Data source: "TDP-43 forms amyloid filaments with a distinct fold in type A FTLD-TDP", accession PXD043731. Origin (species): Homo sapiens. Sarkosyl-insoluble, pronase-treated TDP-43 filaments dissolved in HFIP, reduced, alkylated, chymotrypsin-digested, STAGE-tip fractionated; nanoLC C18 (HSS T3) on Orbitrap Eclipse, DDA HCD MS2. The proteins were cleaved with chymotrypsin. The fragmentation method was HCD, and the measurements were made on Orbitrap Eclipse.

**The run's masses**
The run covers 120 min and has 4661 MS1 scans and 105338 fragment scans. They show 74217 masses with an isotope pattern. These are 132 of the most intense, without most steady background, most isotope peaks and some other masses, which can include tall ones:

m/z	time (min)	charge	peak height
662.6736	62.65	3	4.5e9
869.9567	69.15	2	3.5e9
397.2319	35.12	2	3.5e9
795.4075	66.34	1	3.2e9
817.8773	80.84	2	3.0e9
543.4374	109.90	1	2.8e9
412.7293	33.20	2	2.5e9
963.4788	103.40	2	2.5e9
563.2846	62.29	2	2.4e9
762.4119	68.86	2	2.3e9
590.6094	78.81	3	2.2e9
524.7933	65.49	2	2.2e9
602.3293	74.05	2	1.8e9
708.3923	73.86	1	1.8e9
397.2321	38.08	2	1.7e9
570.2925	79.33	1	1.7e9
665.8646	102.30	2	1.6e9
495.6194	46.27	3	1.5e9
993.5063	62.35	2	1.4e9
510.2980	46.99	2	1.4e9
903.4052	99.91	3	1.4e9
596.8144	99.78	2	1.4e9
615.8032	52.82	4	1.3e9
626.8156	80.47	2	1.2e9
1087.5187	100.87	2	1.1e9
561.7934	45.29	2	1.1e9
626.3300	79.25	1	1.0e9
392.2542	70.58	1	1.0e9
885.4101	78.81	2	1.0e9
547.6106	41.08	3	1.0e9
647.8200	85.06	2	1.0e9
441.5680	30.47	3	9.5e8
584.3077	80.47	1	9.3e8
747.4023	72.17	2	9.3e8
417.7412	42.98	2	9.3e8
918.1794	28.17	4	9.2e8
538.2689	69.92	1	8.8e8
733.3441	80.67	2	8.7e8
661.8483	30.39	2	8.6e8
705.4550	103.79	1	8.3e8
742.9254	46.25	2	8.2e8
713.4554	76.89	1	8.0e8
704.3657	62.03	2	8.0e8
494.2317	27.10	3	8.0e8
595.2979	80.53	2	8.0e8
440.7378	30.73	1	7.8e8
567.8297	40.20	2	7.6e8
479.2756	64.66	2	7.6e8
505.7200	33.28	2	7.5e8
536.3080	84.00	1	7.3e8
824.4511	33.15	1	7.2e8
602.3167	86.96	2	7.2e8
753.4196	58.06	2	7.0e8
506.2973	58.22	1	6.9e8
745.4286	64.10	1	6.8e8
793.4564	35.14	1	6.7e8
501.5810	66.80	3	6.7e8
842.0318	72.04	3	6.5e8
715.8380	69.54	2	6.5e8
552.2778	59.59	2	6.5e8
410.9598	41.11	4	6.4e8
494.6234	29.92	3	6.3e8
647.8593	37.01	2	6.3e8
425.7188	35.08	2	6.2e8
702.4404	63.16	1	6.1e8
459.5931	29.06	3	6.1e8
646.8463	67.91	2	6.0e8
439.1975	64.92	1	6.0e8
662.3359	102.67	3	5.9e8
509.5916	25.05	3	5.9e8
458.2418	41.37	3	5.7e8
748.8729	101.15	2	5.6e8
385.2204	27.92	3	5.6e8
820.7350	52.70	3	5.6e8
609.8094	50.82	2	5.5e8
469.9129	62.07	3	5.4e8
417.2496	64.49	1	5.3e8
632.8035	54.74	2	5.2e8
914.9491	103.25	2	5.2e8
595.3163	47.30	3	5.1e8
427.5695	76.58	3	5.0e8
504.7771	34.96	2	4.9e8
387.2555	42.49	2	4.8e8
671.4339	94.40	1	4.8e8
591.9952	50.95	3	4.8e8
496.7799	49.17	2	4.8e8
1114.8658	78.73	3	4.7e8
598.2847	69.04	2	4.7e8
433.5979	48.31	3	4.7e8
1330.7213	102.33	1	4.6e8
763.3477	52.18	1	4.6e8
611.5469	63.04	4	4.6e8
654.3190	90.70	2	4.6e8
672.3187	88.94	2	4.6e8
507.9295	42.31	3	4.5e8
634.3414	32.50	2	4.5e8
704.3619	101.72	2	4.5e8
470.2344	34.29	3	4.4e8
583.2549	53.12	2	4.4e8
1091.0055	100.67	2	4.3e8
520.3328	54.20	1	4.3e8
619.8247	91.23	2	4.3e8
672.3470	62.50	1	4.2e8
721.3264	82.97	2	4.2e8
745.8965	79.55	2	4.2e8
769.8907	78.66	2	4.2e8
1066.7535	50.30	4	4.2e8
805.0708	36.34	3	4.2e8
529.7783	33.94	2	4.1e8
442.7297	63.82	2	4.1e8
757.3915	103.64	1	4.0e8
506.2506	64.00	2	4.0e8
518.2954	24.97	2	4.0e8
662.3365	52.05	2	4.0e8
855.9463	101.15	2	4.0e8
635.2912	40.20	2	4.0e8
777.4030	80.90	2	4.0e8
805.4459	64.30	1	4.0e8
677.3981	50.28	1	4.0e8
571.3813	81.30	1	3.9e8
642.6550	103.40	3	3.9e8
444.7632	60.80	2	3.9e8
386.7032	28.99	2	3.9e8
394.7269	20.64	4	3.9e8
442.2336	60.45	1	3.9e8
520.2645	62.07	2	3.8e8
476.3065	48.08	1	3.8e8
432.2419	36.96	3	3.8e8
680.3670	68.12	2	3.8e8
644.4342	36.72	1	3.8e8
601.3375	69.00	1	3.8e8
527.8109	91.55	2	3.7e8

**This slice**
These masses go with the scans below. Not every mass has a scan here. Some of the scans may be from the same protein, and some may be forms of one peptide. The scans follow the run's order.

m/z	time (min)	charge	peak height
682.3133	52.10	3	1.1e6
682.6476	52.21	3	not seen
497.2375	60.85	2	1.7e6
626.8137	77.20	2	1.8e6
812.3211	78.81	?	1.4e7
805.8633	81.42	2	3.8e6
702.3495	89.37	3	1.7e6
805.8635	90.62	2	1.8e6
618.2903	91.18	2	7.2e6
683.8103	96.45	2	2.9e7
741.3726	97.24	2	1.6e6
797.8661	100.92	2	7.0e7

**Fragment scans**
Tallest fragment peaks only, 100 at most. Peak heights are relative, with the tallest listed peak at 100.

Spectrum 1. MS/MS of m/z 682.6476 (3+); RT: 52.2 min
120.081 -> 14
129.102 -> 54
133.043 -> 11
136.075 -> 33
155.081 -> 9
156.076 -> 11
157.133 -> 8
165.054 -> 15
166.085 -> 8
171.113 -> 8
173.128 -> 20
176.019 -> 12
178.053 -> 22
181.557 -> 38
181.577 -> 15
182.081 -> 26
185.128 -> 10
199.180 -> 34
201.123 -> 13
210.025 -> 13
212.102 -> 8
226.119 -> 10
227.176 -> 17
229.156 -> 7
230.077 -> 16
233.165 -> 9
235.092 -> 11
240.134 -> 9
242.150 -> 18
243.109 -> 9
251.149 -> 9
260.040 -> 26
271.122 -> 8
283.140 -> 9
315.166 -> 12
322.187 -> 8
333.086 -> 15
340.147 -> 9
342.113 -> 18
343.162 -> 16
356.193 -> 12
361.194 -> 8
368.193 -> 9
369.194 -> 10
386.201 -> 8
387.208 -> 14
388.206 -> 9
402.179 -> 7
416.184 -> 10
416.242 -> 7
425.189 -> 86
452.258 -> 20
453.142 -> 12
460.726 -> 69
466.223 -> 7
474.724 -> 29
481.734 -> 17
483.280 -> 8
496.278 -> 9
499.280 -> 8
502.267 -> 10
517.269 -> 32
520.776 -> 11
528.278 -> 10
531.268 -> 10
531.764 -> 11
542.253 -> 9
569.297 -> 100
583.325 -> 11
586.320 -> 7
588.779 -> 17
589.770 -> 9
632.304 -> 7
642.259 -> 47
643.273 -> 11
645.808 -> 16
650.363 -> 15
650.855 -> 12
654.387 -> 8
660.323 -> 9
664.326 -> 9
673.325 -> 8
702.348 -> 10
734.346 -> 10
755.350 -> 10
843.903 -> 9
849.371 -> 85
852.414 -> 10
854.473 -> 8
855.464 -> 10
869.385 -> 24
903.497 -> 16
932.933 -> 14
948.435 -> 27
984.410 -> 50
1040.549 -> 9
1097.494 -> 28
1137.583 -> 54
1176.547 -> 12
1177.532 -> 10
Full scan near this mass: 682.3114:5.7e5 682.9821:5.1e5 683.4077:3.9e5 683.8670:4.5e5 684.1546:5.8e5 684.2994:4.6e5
Peak labels:
ion	m/z
y1	182.08
y2	342.11
y5	642.26
y6	755.35
y7	869.39
y8	984.41
y9	1097.49
b3	416.24
b6	734.35
b7	849.37
b7(2+)	425.19
b8	948.44
b8(2+)	474.72
b9(2+)	531.27
b10	1176.55
b10(2+)	588.78
b11(2+)	645.81
b12(2+)	702.35
b15(2+)	852.41
y10-18(2+)	589.77
b2-17	271.12
b4-18	499.28
b7-18(2+)	416.18
b15-17(2+)	843.90
int(C(cam)GD)	333.09
int(LDN)	343.16
imm(C(cam))	133.04
imm(Y)	136.08
Proposed peptide: MRKTC(cam)GDVLDNLKGDC(cam)Y with an M+1 precursor
Est. probability: 0.99
Protein: Spermine synthase (SMS, P52788)

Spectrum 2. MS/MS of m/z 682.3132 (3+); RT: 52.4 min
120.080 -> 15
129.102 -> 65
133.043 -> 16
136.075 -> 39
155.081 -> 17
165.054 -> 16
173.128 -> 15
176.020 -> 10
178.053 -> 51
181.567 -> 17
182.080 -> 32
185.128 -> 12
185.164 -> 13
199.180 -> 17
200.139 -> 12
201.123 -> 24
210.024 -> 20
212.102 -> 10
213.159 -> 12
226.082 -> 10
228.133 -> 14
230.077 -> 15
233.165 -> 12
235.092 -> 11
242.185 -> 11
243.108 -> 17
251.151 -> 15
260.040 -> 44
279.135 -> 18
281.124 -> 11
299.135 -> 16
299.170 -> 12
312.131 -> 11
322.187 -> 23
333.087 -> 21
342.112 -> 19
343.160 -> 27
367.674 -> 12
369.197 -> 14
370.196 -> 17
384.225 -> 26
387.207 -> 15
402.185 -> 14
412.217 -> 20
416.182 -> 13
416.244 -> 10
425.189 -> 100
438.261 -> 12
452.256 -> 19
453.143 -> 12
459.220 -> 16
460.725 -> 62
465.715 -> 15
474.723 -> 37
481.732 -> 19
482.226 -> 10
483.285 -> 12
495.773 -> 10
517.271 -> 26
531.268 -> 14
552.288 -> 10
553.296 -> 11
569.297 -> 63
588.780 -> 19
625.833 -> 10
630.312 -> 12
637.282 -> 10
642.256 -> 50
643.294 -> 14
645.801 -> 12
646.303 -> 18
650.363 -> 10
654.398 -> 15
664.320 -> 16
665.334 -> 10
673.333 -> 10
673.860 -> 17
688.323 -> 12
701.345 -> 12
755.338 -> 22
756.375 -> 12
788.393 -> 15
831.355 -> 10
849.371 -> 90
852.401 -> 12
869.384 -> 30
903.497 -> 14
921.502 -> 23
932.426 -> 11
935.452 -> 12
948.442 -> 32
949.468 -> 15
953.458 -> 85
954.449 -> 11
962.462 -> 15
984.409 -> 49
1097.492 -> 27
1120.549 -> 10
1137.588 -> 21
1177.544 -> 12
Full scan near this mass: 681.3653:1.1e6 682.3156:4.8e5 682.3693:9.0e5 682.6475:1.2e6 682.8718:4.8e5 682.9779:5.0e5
Peak labels:
ion	m/z
y1	182.08
y2	342.11
y5	642.26
y6	755.34
y7	869.38
y8	984.41
y9	1097.49
b3	416.24
b6(2+)	367.67
b7	849.37
b7(2+)	425.19
b8	948.44
b8(2+)	474.72
b9(2+)	531.27
b10(2+)	588.78
b11(2+)	645.80
b16(2+)	932.43
b7-18	831.36
b7-18(2+)	416.18
b8-18(2+)	465.72
b11-17(2+)	637.28
int(C(cam)GD)	333.09
int(LDN)	343.16
imm(C(cam))	133.04
imm(Y)	136.08
b11(2+) M+1	646.30
Proposed peptide: MRKTC(cam)GDVLDNLKGDC(cam)Y
Est. probability: 0.99
Protein: Spermine synthase (SMS, P52788)

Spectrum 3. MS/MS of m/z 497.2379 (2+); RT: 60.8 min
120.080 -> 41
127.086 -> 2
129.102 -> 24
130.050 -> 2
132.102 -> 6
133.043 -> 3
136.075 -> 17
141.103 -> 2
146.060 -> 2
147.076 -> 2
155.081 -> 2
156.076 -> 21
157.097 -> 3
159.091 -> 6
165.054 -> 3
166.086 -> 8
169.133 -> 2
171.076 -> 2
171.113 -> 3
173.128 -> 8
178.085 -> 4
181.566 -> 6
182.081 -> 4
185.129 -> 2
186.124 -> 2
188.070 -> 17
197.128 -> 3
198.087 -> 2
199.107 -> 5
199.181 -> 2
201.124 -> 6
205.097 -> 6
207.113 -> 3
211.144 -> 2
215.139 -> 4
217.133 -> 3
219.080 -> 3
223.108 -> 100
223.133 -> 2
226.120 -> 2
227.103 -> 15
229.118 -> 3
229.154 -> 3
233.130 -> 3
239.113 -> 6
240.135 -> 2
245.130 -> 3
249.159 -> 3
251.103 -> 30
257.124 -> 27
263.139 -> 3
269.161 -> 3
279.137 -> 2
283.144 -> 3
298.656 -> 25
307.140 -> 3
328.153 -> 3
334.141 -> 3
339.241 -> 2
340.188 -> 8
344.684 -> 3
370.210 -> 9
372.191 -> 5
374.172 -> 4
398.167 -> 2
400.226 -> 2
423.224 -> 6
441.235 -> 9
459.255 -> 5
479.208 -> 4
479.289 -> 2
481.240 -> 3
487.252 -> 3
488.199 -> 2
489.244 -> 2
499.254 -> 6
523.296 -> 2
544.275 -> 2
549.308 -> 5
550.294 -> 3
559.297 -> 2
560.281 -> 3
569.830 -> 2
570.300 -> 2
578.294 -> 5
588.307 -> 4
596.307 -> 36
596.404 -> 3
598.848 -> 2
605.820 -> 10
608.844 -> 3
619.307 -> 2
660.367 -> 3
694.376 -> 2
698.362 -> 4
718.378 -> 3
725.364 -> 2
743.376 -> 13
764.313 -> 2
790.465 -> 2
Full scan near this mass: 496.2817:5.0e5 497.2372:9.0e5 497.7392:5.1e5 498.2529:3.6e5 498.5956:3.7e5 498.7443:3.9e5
Peak labels:
ion	m/z
y1	156.08
y2	257.12
y3	370.21
y4	499.25
y5	596.31
y5(2+)	298.66
y6	743.38
y6(2+)	372.19
b2	251.10
b3	398.17
y2-18	239.11
y4-18	481.24
y5-18	578.29
y6-18	725.36
a2	223.11
int(IT-18)	197.13
int(PE-28)	199.11
int(IT)	215.14
int(FP-28)	217.13
int(PE)	227.10
int(FP)	245.13
int(PEI)	340.19
int(FPE)	374.17
int(PEIT)	441.24
imm(F)	120.08
imm(Y)	136.08
Proposed peptide: SYFPEITH
Est. probability: 0.99
Protein: Tyrosine-protein kinase JAK1 (JAK1, P23458)

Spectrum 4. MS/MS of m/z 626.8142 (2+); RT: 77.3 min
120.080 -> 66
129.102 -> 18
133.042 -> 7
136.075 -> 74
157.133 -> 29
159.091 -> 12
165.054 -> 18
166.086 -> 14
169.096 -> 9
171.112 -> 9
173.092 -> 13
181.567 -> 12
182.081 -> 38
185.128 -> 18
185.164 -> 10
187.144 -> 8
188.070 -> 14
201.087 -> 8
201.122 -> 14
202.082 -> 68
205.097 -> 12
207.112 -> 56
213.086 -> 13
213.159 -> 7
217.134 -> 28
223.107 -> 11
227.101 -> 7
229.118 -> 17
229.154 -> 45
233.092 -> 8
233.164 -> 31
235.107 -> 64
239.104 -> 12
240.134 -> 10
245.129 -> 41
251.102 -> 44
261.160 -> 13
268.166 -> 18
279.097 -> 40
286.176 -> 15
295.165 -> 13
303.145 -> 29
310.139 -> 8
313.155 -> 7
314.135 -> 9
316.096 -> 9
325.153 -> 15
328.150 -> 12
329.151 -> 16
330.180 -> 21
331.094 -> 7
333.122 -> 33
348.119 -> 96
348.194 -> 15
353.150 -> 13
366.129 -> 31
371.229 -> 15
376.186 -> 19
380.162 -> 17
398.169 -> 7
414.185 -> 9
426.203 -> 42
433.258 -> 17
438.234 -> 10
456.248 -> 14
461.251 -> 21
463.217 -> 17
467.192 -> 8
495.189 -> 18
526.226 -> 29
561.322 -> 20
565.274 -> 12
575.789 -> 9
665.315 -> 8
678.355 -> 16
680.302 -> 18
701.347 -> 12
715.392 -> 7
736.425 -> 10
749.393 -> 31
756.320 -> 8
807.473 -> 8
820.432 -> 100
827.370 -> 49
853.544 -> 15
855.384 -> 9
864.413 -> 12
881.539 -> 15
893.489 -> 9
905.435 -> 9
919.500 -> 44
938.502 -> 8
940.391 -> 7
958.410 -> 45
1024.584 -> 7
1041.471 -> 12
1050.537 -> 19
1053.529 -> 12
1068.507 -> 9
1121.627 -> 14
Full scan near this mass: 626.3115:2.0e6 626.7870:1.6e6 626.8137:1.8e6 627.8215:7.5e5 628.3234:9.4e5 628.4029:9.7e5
Peak labels:
ion	m/z
y1	205.10
y7	905.44
y8	1068.51
b2	185.13
b3	348.19
b4	463.22
b3-18	330.18
a2	157.13
imm(Y)	136.08
imm(W)	159.09
Proposed peptide: ALYDENTKLW
Est. probability: 0.90
Protein: Tyrosine-protein kinase JAK1 (JAK1, P23458)
Likely co-fragmented peptide: SNMVAALREGGF, 2+, precursor 626.31. Ions: y1 166.09, b2 202.08, y2 223.11, b3 333.12, y5 565.27, y6 678.36, y7 749.39, y8 820.43, y9 919.50, y10 1050.54

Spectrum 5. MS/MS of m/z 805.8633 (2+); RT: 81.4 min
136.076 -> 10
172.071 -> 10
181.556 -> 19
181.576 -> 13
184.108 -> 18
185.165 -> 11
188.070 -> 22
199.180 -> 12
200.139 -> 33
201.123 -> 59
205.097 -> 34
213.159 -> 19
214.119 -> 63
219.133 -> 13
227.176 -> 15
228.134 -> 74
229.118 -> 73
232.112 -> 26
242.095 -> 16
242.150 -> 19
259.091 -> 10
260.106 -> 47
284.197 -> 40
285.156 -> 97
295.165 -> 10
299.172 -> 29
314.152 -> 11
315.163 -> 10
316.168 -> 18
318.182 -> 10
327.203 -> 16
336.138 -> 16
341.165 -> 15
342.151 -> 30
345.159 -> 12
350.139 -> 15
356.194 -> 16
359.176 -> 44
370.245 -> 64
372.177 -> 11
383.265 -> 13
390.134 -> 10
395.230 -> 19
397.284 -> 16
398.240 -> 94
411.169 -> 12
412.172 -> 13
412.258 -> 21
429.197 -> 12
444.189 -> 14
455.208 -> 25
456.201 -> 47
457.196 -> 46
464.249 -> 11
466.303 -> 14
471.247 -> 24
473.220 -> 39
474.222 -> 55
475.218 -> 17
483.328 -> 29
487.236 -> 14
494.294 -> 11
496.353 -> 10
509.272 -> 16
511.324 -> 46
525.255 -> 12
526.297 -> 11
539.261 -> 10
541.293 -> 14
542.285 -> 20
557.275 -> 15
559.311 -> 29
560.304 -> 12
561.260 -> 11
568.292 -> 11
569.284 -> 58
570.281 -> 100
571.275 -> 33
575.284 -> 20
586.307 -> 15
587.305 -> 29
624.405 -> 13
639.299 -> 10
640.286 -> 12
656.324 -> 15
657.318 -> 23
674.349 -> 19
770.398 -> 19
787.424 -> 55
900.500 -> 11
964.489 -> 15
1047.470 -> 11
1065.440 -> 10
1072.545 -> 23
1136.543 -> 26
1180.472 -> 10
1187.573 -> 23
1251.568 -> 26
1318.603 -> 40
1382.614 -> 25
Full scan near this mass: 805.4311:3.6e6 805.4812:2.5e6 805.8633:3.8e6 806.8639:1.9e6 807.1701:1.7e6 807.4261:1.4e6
Peak labels:
ion	m/z
y1	205.10
y2	318.18
y7	964.49
y9	1136.54
y10	1251.57
y11	1382.61
b2	229.12
b10	1180.47
y7-64	900.50
y9-64	1072.55
y10-64	1187.57
y11-64	1318.60
b3-18	342.15
a2	201.12
Proposed peptide: VEMDGDEM(ox)TRIIW
Est. probability: 0.90
Protein: Isocitrate dehydrogenase [NADP], mitochondrial (IDH2, P48735)

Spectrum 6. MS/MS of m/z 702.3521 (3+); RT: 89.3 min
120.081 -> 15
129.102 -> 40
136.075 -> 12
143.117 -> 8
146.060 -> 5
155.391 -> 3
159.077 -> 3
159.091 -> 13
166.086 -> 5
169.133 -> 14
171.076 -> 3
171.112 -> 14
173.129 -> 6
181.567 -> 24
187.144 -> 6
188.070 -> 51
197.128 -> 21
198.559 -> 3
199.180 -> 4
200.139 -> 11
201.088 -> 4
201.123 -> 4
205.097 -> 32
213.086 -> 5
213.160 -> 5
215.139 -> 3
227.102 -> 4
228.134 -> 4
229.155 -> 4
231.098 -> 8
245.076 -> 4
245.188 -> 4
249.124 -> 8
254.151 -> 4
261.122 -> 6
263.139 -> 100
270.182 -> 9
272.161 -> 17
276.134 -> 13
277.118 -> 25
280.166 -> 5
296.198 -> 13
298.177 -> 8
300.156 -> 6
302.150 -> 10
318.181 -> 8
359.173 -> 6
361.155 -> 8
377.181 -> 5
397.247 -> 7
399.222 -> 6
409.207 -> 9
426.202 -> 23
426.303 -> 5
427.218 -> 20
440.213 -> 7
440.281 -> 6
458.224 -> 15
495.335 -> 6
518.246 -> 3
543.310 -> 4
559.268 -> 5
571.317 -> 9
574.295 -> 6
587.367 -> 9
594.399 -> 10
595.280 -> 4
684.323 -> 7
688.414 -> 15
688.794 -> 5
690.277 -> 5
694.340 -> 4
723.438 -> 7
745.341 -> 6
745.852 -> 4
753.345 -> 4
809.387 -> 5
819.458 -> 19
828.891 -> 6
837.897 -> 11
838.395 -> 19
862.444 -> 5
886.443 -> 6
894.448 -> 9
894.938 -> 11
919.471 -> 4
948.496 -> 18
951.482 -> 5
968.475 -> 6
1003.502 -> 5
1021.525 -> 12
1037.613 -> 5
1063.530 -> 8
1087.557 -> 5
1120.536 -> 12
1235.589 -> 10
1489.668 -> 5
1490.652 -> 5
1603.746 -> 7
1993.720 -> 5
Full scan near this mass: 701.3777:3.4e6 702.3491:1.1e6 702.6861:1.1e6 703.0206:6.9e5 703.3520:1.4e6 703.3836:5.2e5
Relative to scan 5, the neutral mass is about 494.32 Da heavier. The peaks in common include scan 5's y1 and y2. Shifted by that mass: that scan's b2 to 723.44 (b7 here).
Peak labels:
ion	m/z
y1	205.10
y2	318.18
y4	587.37
y5	688.41
y6	819.46
y7	948.50
y8	1063.53
y9	1120.54
y10	1235.59
y17(2+)	1003.50
b2	171.11
b5	495.34
b6	594.40
b7	723.44
b15(2+)	837.90
b16(2+)	894.45
b9-17	968.48
b15-18(2+)	828.89
a2	143.12
int(PVV)	296.20
imm(W)	159.09
b15(2+) M+1	838.40
Proposed peptide: VAKPVVEM(ox)DGDEMTRIIW
Est. probability: 0.99
Protein: Isocitrate dehydrogenase [NADP], mitochondrial (IDH2, P48735)

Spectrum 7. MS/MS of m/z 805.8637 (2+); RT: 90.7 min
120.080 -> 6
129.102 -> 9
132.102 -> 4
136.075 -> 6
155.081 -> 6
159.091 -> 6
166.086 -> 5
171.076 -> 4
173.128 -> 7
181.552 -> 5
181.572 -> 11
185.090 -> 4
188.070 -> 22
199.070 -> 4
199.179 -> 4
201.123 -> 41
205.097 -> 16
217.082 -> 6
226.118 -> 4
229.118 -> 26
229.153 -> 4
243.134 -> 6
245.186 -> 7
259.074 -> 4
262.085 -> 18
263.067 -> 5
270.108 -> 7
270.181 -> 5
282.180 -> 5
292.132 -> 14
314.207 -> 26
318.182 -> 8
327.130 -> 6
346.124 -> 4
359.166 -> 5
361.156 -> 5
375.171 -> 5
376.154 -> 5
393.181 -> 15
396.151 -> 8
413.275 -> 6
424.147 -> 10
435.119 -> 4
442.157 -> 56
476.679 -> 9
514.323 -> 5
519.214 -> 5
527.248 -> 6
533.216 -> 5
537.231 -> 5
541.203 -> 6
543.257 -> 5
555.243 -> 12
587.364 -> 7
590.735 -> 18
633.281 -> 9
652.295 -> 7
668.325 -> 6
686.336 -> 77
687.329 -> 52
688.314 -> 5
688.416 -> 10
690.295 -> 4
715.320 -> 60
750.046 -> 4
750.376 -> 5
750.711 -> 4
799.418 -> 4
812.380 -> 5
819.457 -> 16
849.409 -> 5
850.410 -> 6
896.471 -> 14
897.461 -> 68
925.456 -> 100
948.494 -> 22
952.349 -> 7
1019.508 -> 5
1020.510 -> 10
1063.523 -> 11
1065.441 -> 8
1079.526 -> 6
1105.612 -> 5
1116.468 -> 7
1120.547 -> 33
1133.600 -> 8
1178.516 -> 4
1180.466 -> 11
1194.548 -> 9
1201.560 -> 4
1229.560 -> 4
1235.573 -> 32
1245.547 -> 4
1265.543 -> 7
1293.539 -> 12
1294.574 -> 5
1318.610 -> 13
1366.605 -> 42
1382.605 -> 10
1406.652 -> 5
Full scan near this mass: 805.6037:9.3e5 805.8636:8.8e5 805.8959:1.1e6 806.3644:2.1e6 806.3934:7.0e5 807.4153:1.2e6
The same precursor as scan 5, but 9 min later. A modification may sit on another residue here, which would move the fragments between the two sites. The peaks in common include that scan's b2, b10, y1, y2 and y11.
Peak labels:
ion	m/z
y1	205.10
y2	318.18
y4	587.36
y5	688.42
y6	819.46
y7	948.49
y8	1063.52
y9	1120.55
y10	1235.57
y11	1382.61
b2	229.12
b3	376.15
b10	1180.47
b10(2+)	590.74
b11	1293.54
y11-64	1318.61
b10-64	1116.47
a2	201.12
a11	1265.54
int(M(ox)DGD)	435.12
imm(W)	159.09
Proposed peptide: VEM(ox)DGDEMTRIIW
Est. probability: 0.99
Protein: Isocitrate dehydrogenase [NADP], mitochondrial (IDH2, P48735)

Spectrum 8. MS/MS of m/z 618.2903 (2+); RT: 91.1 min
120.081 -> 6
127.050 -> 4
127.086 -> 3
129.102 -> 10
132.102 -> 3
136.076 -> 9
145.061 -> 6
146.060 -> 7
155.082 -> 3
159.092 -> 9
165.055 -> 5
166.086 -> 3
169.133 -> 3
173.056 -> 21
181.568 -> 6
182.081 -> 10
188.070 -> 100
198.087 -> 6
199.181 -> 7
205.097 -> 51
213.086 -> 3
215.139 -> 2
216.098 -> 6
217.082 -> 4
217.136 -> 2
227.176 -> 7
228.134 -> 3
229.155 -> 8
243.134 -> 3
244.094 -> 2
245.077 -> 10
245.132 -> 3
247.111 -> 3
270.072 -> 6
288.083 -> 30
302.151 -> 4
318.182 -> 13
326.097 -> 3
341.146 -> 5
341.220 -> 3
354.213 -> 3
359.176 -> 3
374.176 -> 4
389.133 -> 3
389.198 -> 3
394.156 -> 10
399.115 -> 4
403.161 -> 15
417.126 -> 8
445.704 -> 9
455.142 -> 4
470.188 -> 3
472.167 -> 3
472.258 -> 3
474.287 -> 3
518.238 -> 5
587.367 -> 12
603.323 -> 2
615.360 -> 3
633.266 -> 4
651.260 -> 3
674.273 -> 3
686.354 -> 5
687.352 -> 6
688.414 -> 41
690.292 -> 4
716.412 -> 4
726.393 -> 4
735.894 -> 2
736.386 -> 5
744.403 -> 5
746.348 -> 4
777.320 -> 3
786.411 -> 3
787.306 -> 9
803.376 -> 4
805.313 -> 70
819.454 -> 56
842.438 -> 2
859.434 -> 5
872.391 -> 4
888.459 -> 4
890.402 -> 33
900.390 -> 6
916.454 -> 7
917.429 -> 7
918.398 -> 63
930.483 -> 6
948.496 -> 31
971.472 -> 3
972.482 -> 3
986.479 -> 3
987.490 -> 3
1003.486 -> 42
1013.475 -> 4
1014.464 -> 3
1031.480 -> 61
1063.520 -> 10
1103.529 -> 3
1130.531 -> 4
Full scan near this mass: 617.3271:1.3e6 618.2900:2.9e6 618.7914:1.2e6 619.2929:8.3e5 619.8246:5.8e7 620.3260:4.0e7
Against scan 5, the neutral mass is about 375.15 Da lighter. Recurring here: that scan's y1 and y2. Shifted by that mass: that scan's b10 to 805.31 (b7 here).
Peak labels:
ion	m/z
y1	205.10
y2	318.18
y4	587.37
y5	688.41
y6	819.45
y7	948.50
y8	1063.52
b2	173.06
b3	288.08
b4	417.13
b7	805.31
b7(2+)	403.16
b8	918.40
b9	1031.48
y7-18	930.48
b3-18	270.07
b4-18	399.12
b7-18	787.31
b7-18(2+)	394.16
b8-18	900.39
b9-18	1013.48
b9-17	1014.46
a2	145.06
a4	389.13
a7	777.32
a8	890.40
a9	1003.49
int(II-28)	199.18
int(DE-28)	217.08
int(II)	227.18
int(DE)	245.08
int(MTR)	389.20
int(EMTR)	518.24
imm(W)	159.09
Proposed peptide: DGDEMTRIIW
Est. probability: 0.99
Protein: Isocitrate dehydrogenase [NADP], mitochondrial (IDH2, P48735)

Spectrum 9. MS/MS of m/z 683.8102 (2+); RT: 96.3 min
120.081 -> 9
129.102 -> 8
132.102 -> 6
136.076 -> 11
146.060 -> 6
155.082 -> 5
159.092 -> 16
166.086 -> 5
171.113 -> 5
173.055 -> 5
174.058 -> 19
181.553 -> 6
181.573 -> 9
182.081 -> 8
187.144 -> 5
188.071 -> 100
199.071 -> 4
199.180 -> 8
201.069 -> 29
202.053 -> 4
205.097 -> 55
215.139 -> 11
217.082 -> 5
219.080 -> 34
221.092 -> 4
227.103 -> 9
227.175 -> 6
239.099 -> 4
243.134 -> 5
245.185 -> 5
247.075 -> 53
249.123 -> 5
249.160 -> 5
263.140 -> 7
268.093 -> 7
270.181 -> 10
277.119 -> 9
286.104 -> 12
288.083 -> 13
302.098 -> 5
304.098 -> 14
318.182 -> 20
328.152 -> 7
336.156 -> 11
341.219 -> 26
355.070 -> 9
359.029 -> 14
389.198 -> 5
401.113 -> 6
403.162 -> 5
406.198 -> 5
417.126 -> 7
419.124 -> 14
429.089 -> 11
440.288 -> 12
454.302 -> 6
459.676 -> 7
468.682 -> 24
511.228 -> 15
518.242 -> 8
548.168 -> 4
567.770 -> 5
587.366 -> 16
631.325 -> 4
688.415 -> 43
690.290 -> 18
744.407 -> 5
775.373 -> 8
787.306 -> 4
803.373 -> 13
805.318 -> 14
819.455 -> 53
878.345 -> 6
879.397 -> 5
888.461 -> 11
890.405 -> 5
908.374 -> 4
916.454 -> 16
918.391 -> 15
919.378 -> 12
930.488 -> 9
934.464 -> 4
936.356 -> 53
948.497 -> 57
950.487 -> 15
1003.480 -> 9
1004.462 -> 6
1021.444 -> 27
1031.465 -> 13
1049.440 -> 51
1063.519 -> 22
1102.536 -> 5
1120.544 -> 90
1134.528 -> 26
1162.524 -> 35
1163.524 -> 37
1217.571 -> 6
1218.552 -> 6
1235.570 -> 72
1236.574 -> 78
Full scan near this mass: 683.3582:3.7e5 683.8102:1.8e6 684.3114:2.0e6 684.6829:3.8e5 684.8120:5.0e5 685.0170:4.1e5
Relative to scan 8, this peptide measures about 131.04 Da heavier. The peaks in common include that scan's y1, y2, y4, y5, y6, y7 and y8. Shifted by that mass, divided by the ion's charge: that scan's b2 to 304.10 (b3 here), b3 to 419.12 (b4 here), b4 to 548.17 (b5 here), b7 to 936.36 (b8 here), b7(2+) to 468.68 (b8(2+) here).
Peak labels:
ion	m/z
y1	205.10
y2	318.18
y4	587.37
y5	688.42
y6	819.46
y7	948.50
y8	1063.52
y9	1120.54
y10	1235.57
b2	247.08
b3	304.10
b4	419.12
b5	548.17
b8	936.36
b8(2+)	468.68
b9	1049.44
b10	1162.52
y7-18	930.49
y9-18	1102.54
y10-18	1217.57
y10-17	1218.55
b4-18	401.11
b8-18(2+)	459.68
a2	219.08
a9	1021.44
a10	1134.53
int(DG)	173.06
int(II-28)	199.18
int(II)	227.18
int(DGD)	288.08
int(GDE)	302.10
int(MTR)	389.20
int(DGDE)	417.13
int(EMTR)	518.24
imm(W)	159.09
b10 M+1	1163.52
y10 M+1	1236.57
Proposed peptide: MDGDEMTRIIW
Est. probability: 0.99
Protein: Isocitrate dehydrogenase [NADP], mitochondrial (IDH2, P48735)

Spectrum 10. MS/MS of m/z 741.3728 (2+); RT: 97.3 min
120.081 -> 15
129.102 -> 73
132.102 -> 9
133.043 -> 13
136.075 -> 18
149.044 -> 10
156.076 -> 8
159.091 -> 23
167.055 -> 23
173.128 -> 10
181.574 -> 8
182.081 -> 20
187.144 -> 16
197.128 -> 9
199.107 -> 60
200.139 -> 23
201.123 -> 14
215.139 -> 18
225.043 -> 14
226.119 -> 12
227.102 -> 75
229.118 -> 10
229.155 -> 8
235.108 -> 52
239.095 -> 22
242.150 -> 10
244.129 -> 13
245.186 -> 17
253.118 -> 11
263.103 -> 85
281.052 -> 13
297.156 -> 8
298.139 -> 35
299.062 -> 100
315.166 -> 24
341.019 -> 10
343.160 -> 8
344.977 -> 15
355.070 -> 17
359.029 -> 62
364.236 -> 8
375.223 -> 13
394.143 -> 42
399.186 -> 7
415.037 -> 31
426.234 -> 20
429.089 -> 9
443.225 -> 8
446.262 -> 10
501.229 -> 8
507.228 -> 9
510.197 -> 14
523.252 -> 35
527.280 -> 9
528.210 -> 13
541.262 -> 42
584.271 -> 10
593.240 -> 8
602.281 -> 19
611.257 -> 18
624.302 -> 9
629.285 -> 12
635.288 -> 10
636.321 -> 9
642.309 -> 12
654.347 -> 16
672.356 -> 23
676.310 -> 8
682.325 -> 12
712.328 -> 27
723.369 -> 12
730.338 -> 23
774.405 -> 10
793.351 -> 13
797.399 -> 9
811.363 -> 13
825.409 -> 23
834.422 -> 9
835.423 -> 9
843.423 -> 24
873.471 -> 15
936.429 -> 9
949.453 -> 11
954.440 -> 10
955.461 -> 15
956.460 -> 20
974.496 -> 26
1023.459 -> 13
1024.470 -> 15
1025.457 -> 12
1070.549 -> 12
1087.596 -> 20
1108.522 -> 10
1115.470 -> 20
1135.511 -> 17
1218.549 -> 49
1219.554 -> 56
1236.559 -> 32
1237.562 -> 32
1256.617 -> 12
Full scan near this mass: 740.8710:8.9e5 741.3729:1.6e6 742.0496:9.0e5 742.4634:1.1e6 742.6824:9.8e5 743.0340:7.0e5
Peak labels:
ion	m/z
y1	132.10
y2	245.19
y11	1087.60
b2	263.10
b3	394.14
b4	507.23
b6	635.29
b8	834.42
b9	949.45
b11	1135.51
b12	1236.56
b12-18	1218.55
a2	235.11
int(LGA)	242.15
int(KAD)	315.17
imm(F)	120.08
b8 M+1	835.42
b12-18 M+1	1219.55
b12 M+1	1237.56
Proposed peptide: DFMLGAKADGETIL with an M+1 precursor
Est. probability: 0.99
Protein: Spermine synthase (SMS, P52788)

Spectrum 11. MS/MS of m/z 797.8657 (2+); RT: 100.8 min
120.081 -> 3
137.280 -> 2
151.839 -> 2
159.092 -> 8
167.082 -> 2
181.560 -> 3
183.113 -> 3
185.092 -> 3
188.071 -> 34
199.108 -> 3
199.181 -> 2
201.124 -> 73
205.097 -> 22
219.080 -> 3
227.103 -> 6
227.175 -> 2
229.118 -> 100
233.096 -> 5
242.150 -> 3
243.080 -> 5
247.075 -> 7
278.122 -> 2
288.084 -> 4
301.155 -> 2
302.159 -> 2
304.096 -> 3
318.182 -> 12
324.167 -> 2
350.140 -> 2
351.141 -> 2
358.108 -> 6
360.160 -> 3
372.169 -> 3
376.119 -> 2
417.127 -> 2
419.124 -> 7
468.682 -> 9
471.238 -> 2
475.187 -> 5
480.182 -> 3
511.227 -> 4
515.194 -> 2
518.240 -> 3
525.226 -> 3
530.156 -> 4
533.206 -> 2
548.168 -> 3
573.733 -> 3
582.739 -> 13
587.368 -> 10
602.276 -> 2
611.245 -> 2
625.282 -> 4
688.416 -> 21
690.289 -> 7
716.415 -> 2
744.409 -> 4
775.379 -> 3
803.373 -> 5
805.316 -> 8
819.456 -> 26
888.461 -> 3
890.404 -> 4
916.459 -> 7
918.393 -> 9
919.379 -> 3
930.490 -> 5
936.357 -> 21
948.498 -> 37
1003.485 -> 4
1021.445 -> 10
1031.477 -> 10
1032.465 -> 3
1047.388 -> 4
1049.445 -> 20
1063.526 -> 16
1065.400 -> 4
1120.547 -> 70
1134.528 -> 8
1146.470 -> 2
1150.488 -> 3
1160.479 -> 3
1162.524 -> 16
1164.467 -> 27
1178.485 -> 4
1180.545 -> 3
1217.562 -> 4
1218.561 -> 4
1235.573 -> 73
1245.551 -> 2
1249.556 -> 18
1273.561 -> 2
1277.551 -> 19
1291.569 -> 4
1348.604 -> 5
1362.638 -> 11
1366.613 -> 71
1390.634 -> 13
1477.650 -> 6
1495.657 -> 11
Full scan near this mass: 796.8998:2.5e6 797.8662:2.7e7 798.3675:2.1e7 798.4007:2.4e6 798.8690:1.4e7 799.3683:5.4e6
Against scan 5, the neutral mass is about 16.00 Da lighter. The peaks in common include scan 5's b2, y1 and y2. Moved by the same mass: that scan's b10 to 1164.47, y7 to 948.50, y9 to 1120.55, y10 to 1235.57, y11 to 1366.61.
Peak labels:
ion	m/z
y1	205.10
y2	318.18
y4	587.37
y5	688.42
y6	819.46
y7	948.50
y8	1063.53
y9	1120.55
y10	1235.57
y11	1366.61
y12	1495.66
b2	229.12
b3	360.16
b4	475.19
b10	1164.47
b10(2+)	582.74
b11	1277.55
b12	1390.63
y7-18	930.49
y10-18	1217.56
y11-18	1348.60
y12-18	1477.65
b10-18(2+)	573.73
a2	201.12
a11	1249.56
a12	1362.64
int(II-28)	199.18
int(MD-28)	219.08
int(II)	227.18
int(MT)	233.10
int(MD)	247.08
int(DGD)	288.08
int(MDG)	304.10
int(EMD-18)	358.11
int(EMD)	376.12
int(DGDE)	417.13
int(MDGD)	419.12
int(EMTR)	518.24
imm(W)	159.09
y10-18 M+1	1218.56
Proposed peptide: VEMDGDEMTRIIW
Est. probability: 0.99
Protein: Isocitrate dehydrogenase [NADP], mitochondrial (IDH2, P48735)

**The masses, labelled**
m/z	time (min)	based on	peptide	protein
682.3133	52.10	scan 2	MRKTC(cam)GDVLDNLKGDC(cam)Y	SMS
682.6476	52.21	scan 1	MRKTC(cam)GDVLDNLKGDC(cam)Y with an M+1 precursor	SMS
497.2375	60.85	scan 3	SYFPEITH	JAK1
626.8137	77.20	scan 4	ALYDENTKLW	JAK1
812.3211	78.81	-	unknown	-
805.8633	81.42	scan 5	VEMDGDEM(ox)TRIIW	IDH2
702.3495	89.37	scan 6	VAKPVVEM(ox)DGDEMTRIIW	IDH2
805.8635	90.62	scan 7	VEM(ox)DGDEMTRIIW	IDH2
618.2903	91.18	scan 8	DGDEMTRIIW	IDH2
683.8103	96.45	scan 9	MDGDEMTRIIW	IDH2
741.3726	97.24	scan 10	DFMLGAKADGETIL with an M+1 precursor	SMS
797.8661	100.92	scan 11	VEMDGDEMTRIIW	IDH2

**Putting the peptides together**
- Scans 1, 2 and 10: 2 peptides of Spermine synthase (SMS, P52788). These scans cover residues 10-23 and 233-249 of its 366 residues.
- Scans 3 and 4: 2 peptides of Tyrosine-protein kinase JAK1 (JAK1, P23458). These scans cover residues 79-88 and 367-374 of its 1154 residues.
- Scans 5, 6, 7, 8, 9 and 11: 4 peptides of Isocitrate dehydrogenase [NADP], mitochondrial (IDH2, P48735). These scans cover residues 46-63 of its 452 residues.